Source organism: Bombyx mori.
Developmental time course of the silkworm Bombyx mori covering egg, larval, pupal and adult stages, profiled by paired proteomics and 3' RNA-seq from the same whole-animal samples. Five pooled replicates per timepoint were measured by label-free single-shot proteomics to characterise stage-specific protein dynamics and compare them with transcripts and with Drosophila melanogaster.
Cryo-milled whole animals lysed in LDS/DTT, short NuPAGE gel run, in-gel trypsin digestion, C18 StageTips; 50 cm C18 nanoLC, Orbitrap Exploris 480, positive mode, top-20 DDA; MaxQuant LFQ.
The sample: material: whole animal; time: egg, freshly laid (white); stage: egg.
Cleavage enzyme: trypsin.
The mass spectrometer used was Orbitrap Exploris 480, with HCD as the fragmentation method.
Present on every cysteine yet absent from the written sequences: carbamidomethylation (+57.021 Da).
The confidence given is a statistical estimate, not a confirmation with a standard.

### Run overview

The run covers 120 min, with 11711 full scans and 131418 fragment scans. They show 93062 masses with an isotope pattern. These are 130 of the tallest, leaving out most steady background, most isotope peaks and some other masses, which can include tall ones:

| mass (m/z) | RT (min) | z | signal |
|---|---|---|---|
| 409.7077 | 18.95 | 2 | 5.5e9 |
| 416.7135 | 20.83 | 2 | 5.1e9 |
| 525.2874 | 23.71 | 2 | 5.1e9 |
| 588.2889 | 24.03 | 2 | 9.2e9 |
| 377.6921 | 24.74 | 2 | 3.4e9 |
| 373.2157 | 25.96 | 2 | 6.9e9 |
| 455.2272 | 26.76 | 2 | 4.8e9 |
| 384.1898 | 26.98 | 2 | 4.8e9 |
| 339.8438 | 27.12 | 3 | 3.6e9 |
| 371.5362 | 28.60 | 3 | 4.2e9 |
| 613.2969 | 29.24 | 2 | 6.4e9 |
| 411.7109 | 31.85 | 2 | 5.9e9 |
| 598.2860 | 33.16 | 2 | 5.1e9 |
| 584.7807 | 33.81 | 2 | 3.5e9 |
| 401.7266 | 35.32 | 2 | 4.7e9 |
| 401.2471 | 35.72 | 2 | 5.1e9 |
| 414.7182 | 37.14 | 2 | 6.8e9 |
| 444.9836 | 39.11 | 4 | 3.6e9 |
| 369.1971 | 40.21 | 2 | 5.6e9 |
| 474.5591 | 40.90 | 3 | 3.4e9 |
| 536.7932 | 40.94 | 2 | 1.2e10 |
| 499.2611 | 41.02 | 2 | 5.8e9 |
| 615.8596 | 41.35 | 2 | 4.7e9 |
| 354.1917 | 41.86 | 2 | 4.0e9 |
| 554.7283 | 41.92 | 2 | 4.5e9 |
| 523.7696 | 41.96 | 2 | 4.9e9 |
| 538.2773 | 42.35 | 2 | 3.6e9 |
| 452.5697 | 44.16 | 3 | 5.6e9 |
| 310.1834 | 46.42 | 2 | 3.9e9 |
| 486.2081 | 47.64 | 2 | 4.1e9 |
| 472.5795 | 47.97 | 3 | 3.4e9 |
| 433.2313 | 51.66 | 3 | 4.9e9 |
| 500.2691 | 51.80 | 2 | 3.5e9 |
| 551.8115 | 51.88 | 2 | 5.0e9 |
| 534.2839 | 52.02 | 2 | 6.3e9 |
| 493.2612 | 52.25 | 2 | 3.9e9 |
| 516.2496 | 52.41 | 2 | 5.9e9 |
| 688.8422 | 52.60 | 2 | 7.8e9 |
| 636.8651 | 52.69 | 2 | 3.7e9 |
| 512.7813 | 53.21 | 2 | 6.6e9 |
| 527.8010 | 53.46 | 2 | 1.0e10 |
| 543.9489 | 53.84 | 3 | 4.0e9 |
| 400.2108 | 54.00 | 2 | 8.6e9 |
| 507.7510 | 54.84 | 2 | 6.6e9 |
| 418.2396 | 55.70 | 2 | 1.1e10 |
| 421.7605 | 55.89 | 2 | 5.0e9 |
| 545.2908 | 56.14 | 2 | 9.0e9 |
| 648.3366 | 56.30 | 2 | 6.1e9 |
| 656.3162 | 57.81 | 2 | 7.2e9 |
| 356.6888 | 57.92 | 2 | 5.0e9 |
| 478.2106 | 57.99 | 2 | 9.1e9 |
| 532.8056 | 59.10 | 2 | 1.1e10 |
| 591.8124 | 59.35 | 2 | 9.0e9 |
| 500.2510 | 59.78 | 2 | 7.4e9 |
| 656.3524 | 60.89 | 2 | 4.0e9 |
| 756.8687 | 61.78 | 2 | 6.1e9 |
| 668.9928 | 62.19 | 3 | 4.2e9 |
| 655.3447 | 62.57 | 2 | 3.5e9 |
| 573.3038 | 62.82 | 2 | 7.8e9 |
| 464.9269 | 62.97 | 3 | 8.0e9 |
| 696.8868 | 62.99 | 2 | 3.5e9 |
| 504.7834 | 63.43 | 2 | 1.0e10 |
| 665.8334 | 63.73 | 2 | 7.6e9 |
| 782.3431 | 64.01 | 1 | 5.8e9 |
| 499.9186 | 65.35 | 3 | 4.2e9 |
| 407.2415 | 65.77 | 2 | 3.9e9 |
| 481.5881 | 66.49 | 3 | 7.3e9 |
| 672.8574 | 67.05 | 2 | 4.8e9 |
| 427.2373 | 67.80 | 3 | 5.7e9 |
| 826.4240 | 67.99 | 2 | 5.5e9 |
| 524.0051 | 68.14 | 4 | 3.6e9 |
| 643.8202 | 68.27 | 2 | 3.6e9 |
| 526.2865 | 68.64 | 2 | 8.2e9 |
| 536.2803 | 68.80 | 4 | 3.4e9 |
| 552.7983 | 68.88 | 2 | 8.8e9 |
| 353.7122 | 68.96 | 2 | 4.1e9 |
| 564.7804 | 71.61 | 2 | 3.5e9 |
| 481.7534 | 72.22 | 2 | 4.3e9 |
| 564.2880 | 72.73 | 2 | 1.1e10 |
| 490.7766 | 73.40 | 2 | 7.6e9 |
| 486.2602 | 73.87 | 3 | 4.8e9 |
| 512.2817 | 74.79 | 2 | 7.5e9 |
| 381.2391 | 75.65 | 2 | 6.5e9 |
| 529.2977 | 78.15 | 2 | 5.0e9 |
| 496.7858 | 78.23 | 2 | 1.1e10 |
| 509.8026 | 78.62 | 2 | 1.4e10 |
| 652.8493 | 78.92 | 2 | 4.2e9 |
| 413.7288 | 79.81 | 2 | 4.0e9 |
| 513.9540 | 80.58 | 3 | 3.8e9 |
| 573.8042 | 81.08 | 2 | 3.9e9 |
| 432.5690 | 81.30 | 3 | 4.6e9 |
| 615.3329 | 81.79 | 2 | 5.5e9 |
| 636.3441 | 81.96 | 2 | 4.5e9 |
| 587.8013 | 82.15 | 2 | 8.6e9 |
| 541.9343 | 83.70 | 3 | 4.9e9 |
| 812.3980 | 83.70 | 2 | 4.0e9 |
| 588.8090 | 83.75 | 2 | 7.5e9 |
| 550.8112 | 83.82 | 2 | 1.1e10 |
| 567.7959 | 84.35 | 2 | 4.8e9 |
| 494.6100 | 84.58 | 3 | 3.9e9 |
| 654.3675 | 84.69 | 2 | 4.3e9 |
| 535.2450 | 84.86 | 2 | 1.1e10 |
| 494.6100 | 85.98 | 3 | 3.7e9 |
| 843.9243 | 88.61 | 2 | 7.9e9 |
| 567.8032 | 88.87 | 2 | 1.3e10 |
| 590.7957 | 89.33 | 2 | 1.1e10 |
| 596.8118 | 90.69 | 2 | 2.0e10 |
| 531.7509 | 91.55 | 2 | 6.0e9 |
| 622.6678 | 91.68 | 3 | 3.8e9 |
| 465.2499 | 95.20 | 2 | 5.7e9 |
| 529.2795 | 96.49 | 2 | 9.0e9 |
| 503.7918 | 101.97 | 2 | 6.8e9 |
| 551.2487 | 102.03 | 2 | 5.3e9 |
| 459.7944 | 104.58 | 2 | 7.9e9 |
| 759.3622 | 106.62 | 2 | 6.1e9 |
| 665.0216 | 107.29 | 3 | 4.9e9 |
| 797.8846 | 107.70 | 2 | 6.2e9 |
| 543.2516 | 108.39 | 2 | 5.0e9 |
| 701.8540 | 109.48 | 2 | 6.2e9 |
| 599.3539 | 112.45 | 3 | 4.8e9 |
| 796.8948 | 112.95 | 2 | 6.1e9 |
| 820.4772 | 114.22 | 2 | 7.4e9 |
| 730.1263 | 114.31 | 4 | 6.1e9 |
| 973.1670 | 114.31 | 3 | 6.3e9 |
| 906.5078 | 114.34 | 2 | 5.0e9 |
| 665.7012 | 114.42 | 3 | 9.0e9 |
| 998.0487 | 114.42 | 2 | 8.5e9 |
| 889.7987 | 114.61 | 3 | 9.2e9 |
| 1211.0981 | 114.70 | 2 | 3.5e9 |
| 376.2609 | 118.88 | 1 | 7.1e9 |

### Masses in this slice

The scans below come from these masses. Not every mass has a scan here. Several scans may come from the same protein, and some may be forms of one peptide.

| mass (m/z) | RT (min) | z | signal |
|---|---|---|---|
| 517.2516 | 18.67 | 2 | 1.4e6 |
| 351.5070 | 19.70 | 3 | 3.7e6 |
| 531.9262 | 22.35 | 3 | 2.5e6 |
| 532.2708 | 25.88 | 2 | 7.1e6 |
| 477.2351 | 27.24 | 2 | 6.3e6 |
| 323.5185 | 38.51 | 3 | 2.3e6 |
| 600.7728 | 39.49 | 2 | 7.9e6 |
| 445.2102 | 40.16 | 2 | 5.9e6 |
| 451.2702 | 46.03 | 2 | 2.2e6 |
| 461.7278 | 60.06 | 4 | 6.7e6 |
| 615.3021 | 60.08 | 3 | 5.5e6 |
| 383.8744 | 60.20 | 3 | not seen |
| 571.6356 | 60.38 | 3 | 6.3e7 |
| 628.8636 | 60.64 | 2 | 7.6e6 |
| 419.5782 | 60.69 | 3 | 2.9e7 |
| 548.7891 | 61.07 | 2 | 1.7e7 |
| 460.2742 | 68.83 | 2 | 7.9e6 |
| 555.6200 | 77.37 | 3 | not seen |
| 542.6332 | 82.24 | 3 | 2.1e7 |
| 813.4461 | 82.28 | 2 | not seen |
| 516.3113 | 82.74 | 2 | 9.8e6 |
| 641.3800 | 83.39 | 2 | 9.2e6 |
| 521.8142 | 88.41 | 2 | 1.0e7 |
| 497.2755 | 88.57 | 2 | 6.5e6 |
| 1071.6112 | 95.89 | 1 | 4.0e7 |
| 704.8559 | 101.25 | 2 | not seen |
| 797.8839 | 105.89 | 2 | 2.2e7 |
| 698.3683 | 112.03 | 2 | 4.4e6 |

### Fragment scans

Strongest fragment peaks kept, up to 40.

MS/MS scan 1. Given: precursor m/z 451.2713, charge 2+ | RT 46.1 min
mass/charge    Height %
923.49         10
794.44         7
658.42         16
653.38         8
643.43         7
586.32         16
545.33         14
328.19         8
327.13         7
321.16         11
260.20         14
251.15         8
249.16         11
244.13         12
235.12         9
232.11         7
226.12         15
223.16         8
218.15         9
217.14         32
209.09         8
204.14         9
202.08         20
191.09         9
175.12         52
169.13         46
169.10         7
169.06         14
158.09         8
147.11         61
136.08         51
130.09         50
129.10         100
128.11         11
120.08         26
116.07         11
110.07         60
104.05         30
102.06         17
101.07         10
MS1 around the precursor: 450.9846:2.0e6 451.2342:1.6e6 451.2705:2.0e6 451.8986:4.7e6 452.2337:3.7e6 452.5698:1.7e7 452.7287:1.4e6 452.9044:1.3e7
Identified fragments:
147.11 → y1 +K
218.15 → y2 +A
545.33 → y5 +VDL
658.42 → y6 +I
244.13 → b2 +DK
129.10 → y1-18
130.09 → y1-17
226.12 → b2-18
328.19 → int(IVD)
Peptide call: DKIVDLAK (likely)
From: Succinate--CoA ligase [GDP-forming] subunit beta, mitochondrial (101740061, A0A8R1WKZ5), if the peptide is right

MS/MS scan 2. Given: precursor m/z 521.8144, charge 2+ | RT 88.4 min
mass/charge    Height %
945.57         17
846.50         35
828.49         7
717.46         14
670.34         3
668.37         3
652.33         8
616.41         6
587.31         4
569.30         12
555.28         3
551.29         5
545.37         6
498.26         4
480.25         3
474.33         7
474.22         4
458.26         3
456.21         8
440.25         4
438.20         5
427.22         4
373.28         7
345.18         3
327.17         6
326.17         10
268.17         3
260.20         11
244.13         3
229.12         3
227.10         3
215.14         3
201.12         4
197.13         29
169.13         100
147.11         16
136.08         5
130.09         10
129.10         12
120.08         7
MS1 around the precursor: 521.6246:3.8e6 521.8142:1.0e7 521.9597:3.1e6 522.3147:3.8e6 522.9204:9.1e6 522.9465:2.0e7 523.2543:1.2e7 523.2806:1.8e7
Identified fragments:
147.11 → y1 +K
260.20 → y2 +L
373.28 → y3 +L
474.33 → y4 +T
545.37 → y5 +A
616.41 → y6 +A
717.46 → y7 +T
846.50 → y8 +E
945.57 → y9 +V
197.13 → b2 +PV
326.17 → b3 +E
427.22 → b4 +T
498.26 → b5 +A
569.30 → b6 +A
670.34 → b7 +T
129.10 → y1-18
130.09 → y1-17
828.49 → y8-18
480.25 → b5-18
551.29 → b6-18
652.33 → b7-18
169.13 → a2
201.12 → int(VE-28)
215.14 → int(TL)
229.12 → int(VE)
244.13 → int(TAA)
345.18 → int(TAAT)
Peptide call: PVETAATLLK (confident)
From: Proteasome subunit beta (733124, Q1HPQ9)

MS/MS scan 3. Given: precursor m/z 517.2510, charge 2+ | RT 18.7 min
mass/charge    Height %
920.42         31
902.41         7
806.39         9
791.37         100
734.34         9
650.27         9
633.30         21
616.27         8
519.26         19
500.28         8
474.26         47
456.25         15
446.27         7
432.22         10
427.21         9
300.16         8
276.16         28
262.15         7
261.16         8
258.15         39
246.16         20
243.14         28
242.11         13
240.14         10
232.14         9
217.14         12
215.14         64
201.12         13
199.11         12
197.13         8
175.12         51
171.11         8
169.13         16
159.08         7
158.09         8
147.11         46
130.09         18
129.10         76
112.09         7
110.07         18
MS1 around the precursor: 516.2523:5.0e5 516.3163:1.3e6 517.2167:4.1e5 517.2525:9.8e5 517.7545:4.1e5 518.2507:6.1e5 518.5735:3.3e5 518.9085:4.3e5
Identified fragments:
175.12 → y1 +R
246.16 → y2 +A
432.22 → y4 +GE
519.26 → y5 +S
633.30 → y6 +N
734.34 → y7 +T
791.37 → y8 +G
920.42 → y9 +E
243.14 → b2 +LE
300.16 → b3 +G
158.09 → y1-17
616.27 → y6-17
902.41 → y9-18
215.14 → a2
159.08 → int(GT)
112.09 → immonium R-17
Peptide call: LEGTNSGEAR (confident)
From: Succinate--CoA ligase [GDP-forming] subunit beta, mitochondrial (101740061, A0A8R1WKZ5)

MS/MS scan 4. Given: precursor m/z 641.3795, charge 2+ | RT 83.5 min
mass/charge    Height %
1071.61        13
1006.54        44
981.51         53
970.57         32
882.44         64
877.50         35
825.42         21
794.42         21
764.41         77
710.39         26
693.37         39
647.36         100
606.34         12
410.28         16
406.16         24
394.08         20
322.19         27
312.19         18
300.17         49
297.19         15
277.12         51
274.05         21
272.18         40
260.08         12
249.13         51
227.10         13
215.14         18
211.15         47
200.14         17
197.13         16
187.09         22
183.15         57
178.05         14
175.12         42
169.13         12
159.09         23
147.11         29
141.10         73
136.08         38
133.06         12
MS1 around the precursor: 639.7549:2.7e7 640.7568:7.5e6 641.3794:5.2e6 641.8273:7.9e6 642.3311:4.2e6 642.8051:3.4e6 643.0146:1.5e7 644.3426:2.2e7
Identified fragments:
147.11 → y1 +K
970.57 → y9
1071.61 → y10 +T
211.15 → b2 +PL
312.19 → b3 +T
200.14 → y2-18
183.15 → a2
Peptide call: PLTPSNVEILAK (possible)
From: Yellow-fa (693000, Q2HZG5), if the peptide is right

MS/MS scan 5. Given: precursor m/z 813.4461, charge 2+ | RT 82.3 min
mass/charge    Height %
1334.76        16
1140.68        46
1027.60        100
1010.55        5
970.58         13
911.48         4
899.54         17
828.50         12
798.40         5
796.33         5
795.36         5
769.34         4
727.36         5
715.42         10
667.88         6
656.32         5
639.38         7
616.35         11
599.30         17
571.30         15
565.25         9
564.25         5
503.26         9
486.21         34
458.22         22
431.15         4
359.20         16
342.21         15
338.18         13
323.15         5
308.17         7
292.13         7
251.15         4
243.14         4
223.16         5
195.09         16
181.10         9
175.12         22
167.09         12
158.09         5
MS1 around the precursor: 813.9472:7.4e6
Identified fragments:
175.12 → y1 +R
503.26 → y5
616.35 → y6 +L
715.42 → y7 +V
828.50 → y8 +L
899.54 → y9 +A
970.58 → y10 +A
1027.60 → y11 +G
1140.68 → y12 +I
639.38 → y13^2+ +H
1334.76 → y14 +G
667.88 → y14^2+
292.13 → b2 +YQ
486.21 → b4 +GH
599.30 → b5 +I
656.32 → b6 +G
727.36 → b7 +A
798.40 → b8 +A
911.48 → b9 +L
1010.55 → b10 +V
158.09 → y1-17
458.22 → a4
571.30 → a5
167.09 → int(GH-28)
195.09 → int(GH)
223.16 → int(HI-28)
251.15 → int(HI)
308.17 → int(GHI)
323.15 → int(QGH)
Peptide call: YQGHIGAALVLGGVDR (confident)
From: Proteasome subunit beta (733124, Q1HPQ9)

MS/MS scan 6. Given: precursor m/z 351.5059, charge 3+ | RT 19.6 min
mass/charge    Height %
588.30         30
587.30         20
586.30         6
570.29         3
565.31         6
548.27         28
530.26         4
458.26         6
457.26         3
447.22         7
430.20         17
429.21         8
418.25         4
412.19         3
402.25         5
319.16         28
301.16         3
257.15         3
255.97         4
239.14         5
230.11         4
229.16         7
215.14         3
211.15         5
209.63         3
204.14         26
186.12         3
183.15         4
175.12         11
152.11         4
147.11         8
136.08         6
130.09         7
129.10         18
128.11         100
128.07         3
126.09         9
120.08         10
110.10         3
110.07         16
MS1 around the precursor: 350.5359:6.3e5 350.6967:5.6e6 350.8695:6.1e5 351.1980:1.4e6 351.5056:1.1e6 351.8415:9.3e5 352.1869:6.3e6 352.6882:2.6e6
Identified fragments: none
Peptide call: no peptide assigned

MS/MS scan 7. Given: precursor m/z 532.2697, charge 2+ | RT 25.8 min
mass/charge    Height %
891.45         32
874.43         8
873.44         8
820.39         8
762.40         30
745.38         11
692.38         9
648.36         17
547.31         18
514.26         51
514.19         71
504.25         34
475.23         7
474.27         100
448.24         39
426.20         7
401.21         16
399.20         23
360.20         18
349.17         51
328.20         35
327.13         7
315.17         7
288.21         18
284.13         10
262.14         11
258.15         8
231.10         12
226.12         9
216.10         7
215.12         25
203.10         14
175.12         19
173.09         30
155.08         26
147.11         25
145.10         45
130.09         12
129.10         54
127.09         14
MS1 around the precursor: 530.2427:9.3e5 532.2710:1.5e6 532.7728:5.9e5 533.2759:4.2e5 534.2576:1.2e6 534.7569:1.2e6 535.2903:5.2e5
Identified fragments:
147.11 → y1 +K
262.14 → y2 +D
349.17 → y3 +S
448.24 → y4 +V
547.31 → y5 +V
648.36 → y6 +T
762.40 → y7 +N
891.45 → y8 +E
173.09 → b2 +AT
129.10 → y1-18
130.09 → y1-17
745.38 → y7-17
873.44 → y8-18
155.08 → b2-18
284.13 → b3-18
145.10 → a2
315.17 → int(NTV)
401.21 → int(VVSD)
Peptide call: ATENTVVSDK (confident)
From: Proteasome subunit beta (733124, Q1HPQ9)

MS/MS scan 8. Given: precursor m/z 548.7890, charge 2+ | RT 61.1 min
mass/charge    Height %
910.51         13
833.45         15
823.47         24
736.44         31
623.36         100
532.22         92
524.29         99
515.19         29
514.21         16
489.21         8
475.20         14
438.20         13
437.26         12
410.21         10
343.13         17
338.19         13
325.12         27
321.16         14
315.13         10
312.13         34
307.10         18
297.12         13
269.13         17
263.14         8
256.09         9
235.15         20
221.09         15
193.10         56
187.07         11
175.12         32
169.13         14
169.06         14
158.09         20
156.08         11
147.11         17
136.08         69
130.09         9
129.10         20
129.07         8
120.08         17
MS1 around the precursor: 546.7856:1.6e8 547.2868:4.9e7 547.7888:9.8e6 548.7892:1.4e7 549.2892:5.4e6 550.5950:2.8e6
Identified fragments:
175.12 → y1 +R
338.19 → y2 +Y
437.26 → y3 +V
524.29 → y4 +S
623.36 → y5 +V
736.44 → y6 +L
823.47 → y7 +S
910.51 → y8 +S
187.07 → b2 +EG
158.09 → y1-17
321.16 → y2-17
169.06 → b2-18
256.09 → b3-18
343.13 → b4-18
235.15 → int(VY-28)
263.14 → int(VY)
136.08 → immonium Y
Peptide call: EGSSLVSVYR (confident)
From: Yellow-fa (693000, Q2HZG5)

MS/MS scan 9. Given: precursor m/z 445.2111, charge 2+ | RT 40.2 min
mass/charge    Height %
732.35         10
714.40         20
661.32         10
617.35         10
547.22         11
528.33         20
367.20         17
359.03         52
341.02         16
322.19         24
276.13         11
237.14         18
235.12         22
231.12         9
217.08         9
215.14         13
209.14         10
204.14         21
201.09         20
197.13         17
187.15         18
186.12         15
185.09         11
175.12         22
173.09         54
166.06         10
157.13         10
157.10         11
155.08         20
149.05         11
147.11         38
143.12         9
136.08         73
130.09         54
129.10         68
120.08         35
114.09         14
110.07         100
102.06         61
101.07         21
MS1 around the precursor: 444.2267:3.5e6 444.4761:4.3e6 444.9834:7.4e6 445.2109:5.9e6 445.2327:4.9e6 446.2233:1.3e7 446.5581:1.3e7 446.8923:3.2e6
Identified fragments: none
Peptide call: no peptide assigned

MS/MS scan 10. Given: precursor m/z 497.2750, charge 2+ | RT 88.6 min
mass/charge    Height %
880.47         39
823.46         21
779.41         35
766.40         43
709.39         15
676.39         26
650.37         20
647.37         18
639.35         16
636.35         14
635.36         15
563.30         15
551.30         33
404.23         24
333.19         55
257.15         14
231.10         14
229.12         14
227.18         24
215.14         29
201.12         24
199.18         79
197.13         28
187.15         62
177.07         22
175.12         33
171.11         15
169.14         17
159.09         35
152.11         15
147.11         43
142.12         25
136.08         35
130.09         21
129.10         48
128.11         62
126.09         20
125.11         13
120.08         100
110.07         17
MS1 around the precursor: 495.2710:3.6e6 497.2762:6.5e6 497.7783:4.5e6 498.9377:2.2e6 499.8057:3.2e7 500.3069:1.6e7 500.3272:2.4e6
Identified fragments:
147.11 → y1 +K
333.19 → y2 +W
404.23 → y3 +A
551.30 → y4 +F
650.37 → y5 +V
779.41 → y6 +E
880.47 → y7 +T
215.14 → b2 +LT
129.10 → y1-18
130.09 → y1-17
197.13 → b2-18
187.15 → a2
201.12 → int(EV-28)
229.12 → int(EV)
120.08 → immonium F
159.09 → immonium W
Peptide call: LTEVFAWK (confident)
From: Yellow-fa (693000, Q2HZG5)

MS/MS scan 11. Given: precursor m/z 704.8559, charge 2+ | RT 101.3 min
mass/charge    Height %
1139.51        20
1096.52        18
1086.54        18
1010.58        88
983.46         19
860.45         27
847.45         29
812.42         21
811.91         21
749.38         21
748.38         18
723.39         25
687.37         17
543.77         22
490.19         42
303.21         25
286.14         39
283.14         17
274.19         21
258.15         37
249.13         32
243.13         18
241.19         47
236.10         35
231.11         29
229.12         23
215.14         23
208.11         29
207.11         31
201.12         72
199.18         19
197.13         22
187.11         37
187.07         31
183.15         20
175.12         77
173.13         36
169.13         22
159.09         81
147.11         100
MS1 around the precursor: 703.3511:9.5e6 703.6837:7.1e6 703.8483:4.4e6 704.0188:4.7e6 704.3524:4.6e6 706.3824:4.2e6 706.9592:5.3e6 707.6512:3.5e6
Identified fragments: none
Peptide call: no reliable match

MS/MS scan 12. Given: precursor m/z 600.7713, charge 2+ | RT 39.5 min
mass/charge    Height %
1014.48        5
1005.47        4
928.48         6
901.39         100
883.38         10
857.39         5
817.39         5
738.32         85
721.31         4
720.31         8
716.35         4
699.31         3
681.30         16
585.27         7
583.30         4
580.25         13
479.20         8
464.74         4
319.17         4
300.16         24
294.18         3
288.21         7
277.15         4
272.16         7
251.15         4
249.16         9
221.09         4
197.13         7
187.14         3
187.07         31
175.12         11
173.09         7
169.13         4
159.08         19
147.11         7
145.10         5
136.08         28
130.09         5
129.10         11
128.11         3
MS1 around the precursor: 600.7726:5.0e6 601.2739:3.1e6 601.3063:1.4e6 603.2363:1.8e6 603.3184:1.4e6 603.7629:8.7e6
Identified fragments:
175.12 → y1 +R
319.17 → y3 +SG
479.20 → y4 +C
580.25 → y5 +T
681.30 → y6 +T
738.32 → y7 +G
901.39 → y8 +Y
1014.48 → y9 +I
187.07 → b2 +DA
300.16 → b3 +I
720.31 → y7-18
883.38 → y8-18
159.08 → a2
272.16 → a3
221.09 → int(YG)
249.16 → int(IY-28)
277.15 → int(IY)
136.08 → immonium Y
Peptide call: DAIYGTTCSGR (confident)
From: Yellow-fa (693000, Q2HZG5)

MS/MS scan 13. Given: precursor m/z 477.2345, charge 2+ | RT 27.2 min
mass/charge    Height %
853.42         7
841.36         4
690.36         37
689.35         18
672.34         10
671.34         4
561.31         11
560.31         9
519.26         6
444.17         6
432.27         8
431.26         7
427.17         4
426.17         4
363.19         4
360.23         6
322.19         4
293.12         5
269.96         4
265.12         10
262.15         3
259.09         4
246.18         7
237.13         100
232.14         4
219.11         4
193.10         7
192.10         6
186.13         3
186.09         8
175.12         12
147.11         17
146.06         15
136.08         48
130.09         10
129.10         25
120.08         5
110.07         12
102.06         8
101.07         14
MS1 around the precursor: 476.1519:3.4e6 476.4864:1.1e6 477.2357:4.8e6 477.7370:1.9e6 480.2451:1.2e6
Identified fragments:
147.11 → y1 +K
246.18 → y2 +V
360.23 → y3 +N
431.26 → y4 +A
560.31 → y5 +E
689.35 → y6 +E
265.12 → b2 +TY
129.10 → y1-18
130.09 → y1-17
671.34 → y6-18
237.13 → a2
186.09 → int(AN)
259.09 → int(EE)
293.12 → int(YE)
444.17 → int(EEAN)
102.06 → immonium E
136.08 → immonium Y
Peptide call: TYEEANVK (confident)
From: Proteasome subunit beta (733124, Q1HPQ9)

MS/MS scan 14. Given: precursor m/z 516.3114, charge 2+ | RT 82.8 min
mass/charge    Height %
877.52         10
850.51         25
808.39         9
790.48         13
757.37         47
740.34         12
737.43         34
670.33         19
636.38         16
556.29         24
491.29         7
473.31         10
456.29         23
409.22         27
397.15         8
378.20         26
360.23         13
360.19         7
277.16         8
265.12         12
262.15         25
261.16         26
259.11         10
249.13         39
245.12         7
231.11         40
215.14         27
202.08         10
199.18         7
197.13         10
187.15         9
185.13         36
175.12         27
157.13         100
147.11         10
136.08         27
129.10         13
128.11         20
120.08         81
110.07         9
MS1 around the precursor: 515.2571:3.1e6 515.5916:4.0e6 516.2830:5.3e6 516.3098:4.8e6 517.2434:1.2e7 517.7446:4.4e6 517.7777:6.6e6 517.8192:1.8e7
Identified fragments: none
Peptide call: no confident match

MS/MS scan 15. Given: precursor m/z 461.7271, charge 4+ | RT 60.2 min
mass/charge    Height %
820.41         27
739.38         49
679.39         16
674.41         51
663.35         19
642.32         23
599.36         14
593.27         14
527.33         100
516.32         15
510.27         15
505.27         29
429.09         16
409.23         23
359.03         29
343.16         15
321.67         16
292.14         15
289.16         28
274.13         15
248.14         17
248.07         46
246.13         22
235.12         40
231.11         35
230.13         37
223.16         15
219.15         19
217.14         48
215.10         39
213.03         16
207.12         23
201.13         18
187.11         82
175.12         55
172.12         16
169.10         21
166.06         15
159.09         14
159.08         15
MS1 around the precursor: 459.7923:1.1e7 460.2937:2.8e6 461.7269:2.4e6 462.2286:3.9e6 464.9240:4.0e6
Identified fragments:
505.27 → y5
642.32 → y6 +H
321.67 → y6^2+
739.38 → y7 +P
159.08 → b2 +TG
Peptide call: TGPHIYCIYPHGSVDK (probable)
From: Proteasome subunit beta (733124, Q1HPQ9)

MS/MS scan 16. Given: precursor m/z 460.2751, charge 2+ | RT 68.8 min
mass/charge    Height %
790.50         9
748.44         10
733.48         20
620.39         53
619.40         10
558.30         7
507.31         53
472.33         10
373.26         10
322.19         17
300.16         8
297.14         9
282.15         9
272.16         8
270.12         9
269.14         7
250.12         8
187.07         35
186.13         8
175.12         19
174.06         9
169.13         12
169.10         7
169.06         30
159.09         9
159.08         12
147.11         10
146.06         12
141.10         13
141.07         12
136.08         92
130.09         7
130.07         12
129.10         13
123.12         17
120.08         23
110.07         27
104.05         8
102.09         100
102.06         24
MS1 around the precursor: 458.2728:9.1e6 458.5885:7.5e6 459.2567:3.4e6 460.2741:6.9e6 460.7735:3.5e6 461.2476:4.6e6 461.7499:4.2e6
Identified fragments:
175.12 → y1 +R
322.19 → y2 +F
620.39 → y5 +KGL
733.48 → y6 +I
790.50 → y7 +G
187.07 → b2 +EG
300.16 → b3 +I
169.06 → b2-18
282.15 → b3-18
102.06 → a1
159.08 → a2
272.16 → a3
120.08 → immonium F
Peptide call: EGIKGLFR (confident)
From: Solute carrier family 25 member 35 (A0A8R2R091)

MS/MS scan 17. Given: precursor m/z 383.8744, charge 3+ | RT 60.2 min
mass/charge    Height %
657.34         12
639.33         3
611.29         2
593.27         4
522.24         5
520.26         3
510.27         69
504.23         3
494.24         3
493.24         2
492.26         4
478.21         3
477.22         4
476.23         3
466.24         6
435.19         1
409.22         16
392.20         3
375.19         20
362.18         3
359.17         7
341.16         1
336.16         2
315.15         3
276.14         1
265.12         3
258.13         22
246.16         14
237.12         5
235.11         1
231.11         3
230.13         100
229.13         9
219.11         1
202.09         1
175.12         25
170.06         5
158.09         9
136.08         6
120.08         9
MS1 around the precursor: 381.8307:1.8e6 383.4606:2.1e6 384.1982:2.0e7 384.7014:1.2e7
Identified fragments: none
Peptide call: unassigned

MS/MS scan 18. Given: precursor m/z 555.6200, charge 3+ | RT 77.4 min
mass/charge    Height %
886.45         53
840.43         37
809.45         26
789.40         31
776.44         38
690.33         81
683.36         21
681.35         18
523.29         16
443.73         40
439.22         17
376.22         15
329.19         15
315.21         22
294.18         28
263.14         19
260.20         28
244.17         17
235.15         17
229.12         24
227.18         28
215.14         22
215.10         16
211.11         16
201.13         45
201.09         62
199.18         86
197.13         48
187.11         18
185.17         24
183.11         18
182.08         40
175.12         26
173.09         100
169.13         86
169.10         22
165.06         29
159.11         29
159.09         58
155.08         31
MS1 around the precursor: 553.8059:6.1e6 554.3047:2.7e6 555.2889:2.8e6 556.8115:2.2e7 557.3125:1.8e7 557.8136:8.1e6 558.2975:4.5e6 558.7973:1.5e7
Identified fragments:
439.22 → y3 +YEK
681.35 → y5 +LE
809.45 → y6 +K
683.36 → y11^2+
201.09 → b2 +AE
211.11 → y3-18^2+
173.09 → a2
Peptide call: AEVDLDNVKLEYEK (probable)
From: Annexin (778459, Q2F5T8)

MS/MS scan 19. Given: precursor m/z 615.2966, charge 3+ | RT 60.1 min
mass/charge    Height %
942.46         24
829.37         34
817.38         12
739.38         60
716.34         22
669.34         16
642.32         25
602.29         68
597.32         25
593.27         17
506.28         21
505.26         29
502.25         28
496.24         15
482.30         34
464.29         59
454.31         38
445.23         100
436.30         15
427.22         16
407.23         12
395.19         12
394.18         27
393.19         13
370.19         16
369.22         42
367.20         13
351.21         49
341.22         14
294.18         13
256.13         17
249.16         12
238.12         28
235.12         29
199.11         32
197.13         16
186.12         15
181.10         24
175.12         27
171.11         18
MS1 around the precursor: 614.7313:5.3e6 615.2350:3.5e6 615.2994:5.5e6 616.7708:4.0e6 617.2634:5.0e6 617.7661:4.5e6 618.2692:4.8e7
Same neutral mass as scan 15, in a different charge state and at about the same time. The peaks in common include that scan's y5, y6 and y7.
Identified fragments:
505.26 → y5
642.32 → y6 +H
739.38 → y7 +P
370.19 → y7^2+
256.13 → b3 +TGP
393.19 → b4 +H
506.28 → b5 +I
669.34 → b6 +Y
829.37 → b7 +C
942.46 → b8 +I
238.12 → b3-18
593.27 → int(PHGSVD)
Peptide call: TGPHIYCIYPHGSVDK (probable)
From: Proteasome subunit beta (733124, Q1HPQ9)

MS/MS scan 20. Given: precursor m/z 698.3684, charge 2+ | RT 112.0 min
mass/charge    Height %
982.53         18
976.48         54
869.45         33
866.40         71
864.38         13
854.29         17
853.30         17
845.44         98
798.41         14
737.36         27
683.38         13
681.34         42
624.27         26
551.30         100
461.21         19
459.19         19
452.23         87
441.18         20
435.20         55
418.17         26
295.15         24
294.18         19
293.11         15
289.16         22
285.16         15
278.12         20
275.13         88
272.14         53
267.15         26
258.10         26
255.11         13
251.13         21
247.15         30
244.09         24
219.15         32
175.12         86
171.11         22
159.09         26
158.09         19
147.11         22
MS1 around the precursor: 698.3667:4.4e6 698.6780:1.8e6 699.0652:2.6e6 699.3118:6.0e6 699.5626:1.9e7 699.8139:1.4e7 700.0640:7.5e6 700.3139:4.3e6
Identified fragments:
147.11 → y1 +K
294.18 → y2 +F
683.38 → y5 +FLE
798.41 → y6 +D
869.45 → y7 +A
982.53 → y8 +I
171.11 → b2 +VA
285.16 → b3 +N
267.15 → b3-18
Peptide call: VANEIADFLEFK (probable)
From: Succinate--CoA ligase [GDP-forming] subunit beta, mitochondrial (101740061, A0A8R1WKZ5)

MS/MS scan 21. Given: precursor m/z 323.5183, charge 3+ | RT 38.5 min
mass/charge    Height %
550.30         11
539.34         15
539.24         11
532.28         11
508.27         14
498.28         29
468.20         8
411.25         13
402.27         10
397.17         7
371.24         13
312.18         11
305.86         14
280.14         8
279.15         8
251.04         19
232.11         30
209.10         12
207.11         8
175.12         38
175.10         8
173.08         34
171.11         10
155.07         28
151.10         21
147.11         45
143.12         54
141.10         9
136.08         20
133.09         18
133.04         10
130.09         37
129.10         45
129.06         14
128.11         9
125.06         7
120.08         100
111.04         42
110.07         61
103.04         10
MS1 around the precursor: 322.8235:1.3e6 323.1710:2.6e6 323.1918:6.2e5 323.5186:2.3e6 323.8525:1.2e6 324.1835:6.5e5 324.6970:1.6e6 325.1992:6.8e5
Identified fragments:
147.11 → y1 +K
402.27 → y4 +AAL
539.34 → y5 +H
171.11 → b2 +AV
129.10 → y1-18
130.09 → y1-17
143.12 → a2
280.14 → int(HAA)
397.17 → int(CVH)
468.20 → int(CVHA)
110.07 → immonium H
133.04 → immonium C(cam)
Peptide call: AVCVHAALK (confident)
From: AP-3 complex subunit delta (A0A8R2M0M0)

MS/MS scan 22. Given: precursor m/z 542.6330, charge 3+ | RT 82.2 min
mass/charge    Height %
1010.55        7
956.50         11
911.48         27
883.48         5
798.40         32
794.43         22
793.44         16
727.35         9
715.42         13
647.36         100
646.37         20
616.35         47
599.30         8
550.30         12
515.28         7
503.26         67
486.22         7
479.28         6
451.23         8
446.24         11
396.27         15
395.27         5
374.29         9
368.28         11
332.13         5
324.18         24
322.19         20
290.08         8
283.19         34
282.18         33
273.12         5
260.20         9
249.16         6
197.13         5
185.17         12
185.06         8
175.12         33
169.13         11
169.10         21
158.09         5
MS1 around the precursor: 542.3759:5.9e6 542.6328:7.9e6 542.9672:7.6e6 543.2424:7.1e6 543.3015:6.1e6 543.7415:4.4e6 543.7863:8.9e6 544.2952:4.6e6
Same neutral mass as scan 5, at another charge and at about the same time. The peaks in common include scan 5's b7, b8, b9, b10, y1, y5, y6 and y7.
Identified fragments:
175.12 → y1 +R
446.24 → y4 +GVD
503.26 → y5 +G
616.35 → y6 +L
715.42 → y7 +V
486.22 → b4
599.30 → b5 +I
727.35 → b7 +GA
798.40 → b8 +A
911.48 → b9 +L
1010.55 → b10 +V
158.09 → y1-17
273.12 → y2-17
332.13 → b3-17
883.48 → a9
Peptide call: YQGHIGAALVLGGVDR (confident)
From: Proteasome subunit beta (733124, Q1HPQ9)

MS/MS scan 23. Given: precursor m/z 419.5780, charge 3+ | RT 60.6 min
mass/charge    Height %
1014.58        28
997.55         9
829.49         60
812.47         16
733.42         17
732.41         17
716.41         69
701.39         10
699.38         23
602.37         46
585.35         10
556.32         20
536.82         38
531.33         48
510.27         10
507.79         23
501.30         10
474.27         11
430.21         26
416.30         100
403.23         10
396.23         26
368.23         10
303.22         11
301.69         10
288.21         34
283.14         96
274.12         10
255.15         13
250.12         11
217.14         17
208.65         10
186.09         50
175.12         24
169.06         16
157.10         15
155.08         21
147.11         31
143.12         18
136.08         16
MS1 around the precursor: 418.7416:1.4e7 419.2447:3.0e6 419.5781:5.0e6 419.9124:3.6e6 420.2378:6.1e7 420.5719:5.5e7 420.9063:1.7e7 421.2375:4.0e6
Identified fragments:
175.12 → y1 +R
288.21 → y2 +L
732.41 → y6
501.30 → y8^2+ +LR
536.82 → y9^2+ +A
585.35 → y10^2+ +P
157.10 → a2
136.08 → immonium Y
Peptide call: SPALRPYPSLR (confident)
From: Yellow-fa (693000, Q2HZG5)
Probable co-eluting peptide: FPGQLNADLRK (3+, m/z 420.24): y1 147.11, y2 303.22, y3 416.30, b4 430.21, y4 531.33, y5 602.37, y6 716.41, y7 829.49, y9 1014.58

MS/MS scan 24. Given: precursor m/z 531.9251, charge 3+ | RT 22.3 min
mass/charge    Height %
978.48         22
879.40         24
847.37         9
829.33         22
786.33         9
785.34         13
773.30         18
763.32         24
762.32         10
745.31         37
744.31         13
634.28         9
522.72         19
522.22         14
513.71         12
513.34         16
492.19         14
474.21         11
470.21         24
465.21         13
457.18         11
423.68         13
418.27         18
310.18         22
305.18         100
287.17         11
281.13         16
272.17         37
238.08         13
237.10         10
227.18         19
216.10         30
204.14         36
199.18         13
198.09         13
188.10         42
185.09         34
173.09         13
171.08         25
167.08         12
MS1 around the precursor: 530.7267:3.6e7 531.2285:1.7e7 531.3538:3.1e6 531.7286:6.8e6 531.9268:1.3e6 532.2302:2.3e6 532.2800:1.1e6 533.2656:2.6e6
Compared with scan 7, this peptide measures about 530.23 Da heavier. The peaks in common include that scan's b2. Shifted by that mass: that scan's y3 to 879.40 (y7 here), y4 to 978.48 (y8 here).
Identified fragments:
879.40 → y7
978.48 → y8 +V
173.09 → b2 +AT
Peptide call: ATENTVVSDKNCQK (possible)
From: Proteasome subunit beta (733124, Q1HPQ9), if the peptide is right

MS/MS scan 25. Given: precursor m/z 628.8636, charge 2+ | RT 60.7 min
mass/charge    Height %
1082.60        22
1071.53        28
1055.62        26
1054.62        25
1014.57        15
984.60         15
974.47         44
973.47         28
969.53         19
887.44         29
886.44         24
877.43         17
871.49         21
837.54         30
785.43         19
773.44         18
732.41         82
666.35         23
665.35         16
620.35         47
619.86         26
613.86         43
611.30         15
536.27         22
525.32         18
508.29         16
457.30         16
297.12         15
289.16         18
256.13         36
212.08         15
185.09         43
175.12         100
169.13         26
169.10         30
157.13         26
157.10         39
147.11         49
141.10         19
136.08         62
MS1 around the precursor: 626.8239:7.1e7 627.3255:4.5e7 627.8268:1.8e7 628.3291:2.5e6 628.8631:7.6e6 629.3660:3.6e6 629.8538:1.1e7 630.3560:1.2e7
Identified fragments:
175.12 → y1 +R
732.41 → y6
185.09 → b2 +SP
256.13 → b3 +A
525.32 → b5 +LR
785.43 → b7 +PY
969.53 → b9 +PS
1082.60 → b10 +L
871.49 → y7-17
1054.62 → y9-18
508.29 → b5-17
157.10 → a2
619.86 → p-18^2+
620.35 → p-17^2+
141.10 → int(PA-28)
169.10 → int(PA)
136.08 → immonium Y
1055.62 → y9-18 isotope
Peptide call: SPALRPYPSLR (confident)
From: Yellow-fa (693000, Q2HZG5)

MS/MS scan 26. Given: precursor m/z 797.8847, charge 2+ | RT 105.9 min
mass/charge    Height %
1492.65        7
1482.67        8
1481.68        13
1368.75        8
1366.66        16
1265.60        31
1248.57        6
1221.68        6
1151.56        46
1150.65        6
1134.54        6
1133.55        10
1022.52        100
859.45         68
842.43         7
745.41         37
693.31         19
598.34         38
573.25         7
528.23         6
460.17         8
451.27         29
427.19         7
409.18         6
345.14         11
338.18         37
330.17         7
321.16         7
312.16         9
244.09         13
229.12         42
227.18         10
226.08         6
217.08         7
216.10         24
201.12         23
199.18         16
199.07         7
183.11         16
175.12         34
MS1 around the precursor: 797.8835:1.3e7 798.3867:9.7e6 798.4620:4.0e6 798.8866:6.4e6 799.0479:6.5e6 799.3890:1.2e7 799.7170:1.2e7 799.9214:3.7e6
Identified fragments:
175.12 → y1 +R
338.18 → y2 +Y
451.27 → y3 +I
598.34 → y4 +F
745.41 → y5 +F
859.45 → y6 +N
1022.52 → y7 +Y
1151.56 → y8 +E
1265.60 → y9 +N
1366.66 → y10 +T
1481.68 → y11 +D
229.12 → b2 +LD
330.17 → b3 +T
573.25 → b5 +NE
321.16 → y2-17
842.43 → y6-17
1133.55 → y8-18
1134.54 → y8-17
1248.57 → y9-17
312.16 → b3-18
427.19 → b4-17
201.12 → a2
199.07 → int(DT-18)
216.10 → int(TN)
217.08 → int(DT)
226.08 → int(NE-18)
244.09 → int(NE)
345.14 → int(TNE)
460.17 → int(DTNE)
Peptide call: LDTNEYNFFIYR (confident)
From: Yellow-fa (693000, Q2HZG5)

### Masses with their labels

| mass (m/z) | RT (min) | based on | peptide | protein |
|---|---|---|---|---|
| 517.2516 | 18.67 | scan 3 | LEGTNSGEAR | Succinate--CoA ligase [GDP-forming] subunit beta, mitochondrial (A0A8R1WKZ5) |
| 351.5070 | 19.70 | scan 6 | unknown | - |
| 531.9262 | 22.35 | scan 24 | ATENTVVSDKNCQK (uncertain) | Proteasome subunit beta (Q1HPQ9), if the peptide is right |
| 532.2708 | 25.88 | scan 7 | ATENTVVSDK | Proteasome subunit beta (Q1HPQ9) |
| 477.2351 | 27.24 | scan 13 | TYEEANVK | Proteasome subunit beta (Q1HPQ9) |
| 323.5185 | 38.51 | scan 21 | AVCVHAALK | AP-3 complex subunit delta (A0A8R2M0M0) |
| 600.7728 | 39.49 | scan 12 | DAIYGTTCSGR | Yellow-fa (Q2HZG5) |
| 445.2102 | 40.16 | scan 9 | unknown | - |
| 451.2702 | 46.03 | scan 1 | DKIVDLAK (uncertain) | Succinate--CoA ligase [GDP-forming] subunit beta, mitochondrial (A0A8R1WKZ5), if the peptide is right |
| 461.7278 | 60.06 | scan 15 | TGPHIYCIYPHGSVDK | Proteasome subunit beta (Q1HPQ9) |
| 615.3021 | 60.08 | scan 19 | TGPHIYCIYPHGSVDK | Proteasome subunit beta (Q1HPQ9) |
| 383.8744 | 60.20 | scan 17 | unknown | - |
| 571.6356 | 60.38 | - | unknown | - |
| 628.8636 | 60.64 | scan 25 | SPALRPYPSLR | Yellow-fa (Q2HZG5) |
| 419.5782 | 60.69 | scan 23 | SPALRPYPSLR | Yellow-fa (Q2HZG5) |
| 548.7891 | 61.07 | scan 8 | EGSSLVSVYR | Yellow-fa (Q2HZG5) |
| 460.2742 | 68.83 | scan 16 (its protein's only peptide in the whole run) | EGIKGLFR | Solute carrier family 25 member 35 (A0A8R2R091) (rests on one peptide) |
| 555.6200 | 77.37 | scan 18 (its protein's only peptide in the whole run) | AEVDLDNVKLEYEK | Annexin (Q2F5T8) (rests on one peptide) |
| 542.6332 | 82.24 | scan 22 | YQGHIGAALVLGGVDR | Proteasome subunit beta (Q1HPQ9) |
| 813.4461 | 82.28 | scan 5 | YQGHIGAALVLGGVDR | Proteasome subunit beta (Q1HPQ9) |
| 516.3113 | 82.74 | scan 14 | unknown | - |
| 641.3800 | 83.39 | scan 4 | PLTPSNVEILAK (only a guess) | Yellow-fa (Q2HZG5), if the peptide is right |
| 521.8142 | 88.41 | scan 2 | PVETAATLLK | Proteasome subunit beta (Q1HPQ9) |
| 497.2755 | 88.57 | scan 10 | LTEVFAWK | Yellow-fa (Q2HZG5) |
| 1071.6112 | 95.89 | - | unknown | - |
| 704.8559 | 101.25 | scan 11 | unknown | - |
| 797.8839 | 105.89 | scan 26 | LDTNEYNFFIYR | Yellow-fa (Q2HZG5) |
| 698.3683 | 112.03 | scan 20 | VANEIADFLEFK | Succinate--CoA ligase [GDP-forming] subunit beta, mitochondrial (A0A8R1WKZ5) |

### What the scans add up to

- Scans 2, 5, 7, 13, 15, 19 and 22: 5 peptides of Proteasome subunit beta (733124, Q1HPQ9). These scans cover residues 59-68, 114-123, 129-160 and 228-235 of its 283 residues. Scan 24 may belong here too.
- Scans 3 and 20: 2 peptides of Succinate--CoA ligase [GDP-forming] subunit beta, mitochondrial (101740061, A0A8R1WKZ5). These scans cover residues 194-205 and 384-393 of its 421 residues. Scan 1 may belong here too.
- Scans 8, 10, 12, 23, 25 and 26: 5 peptides of Yellow-fa (693000, Q2HZG5). These scans cover residues 26-33, 152-172, 433-444 and 449-459 of its 459 residues. Scan 4 may belong here too.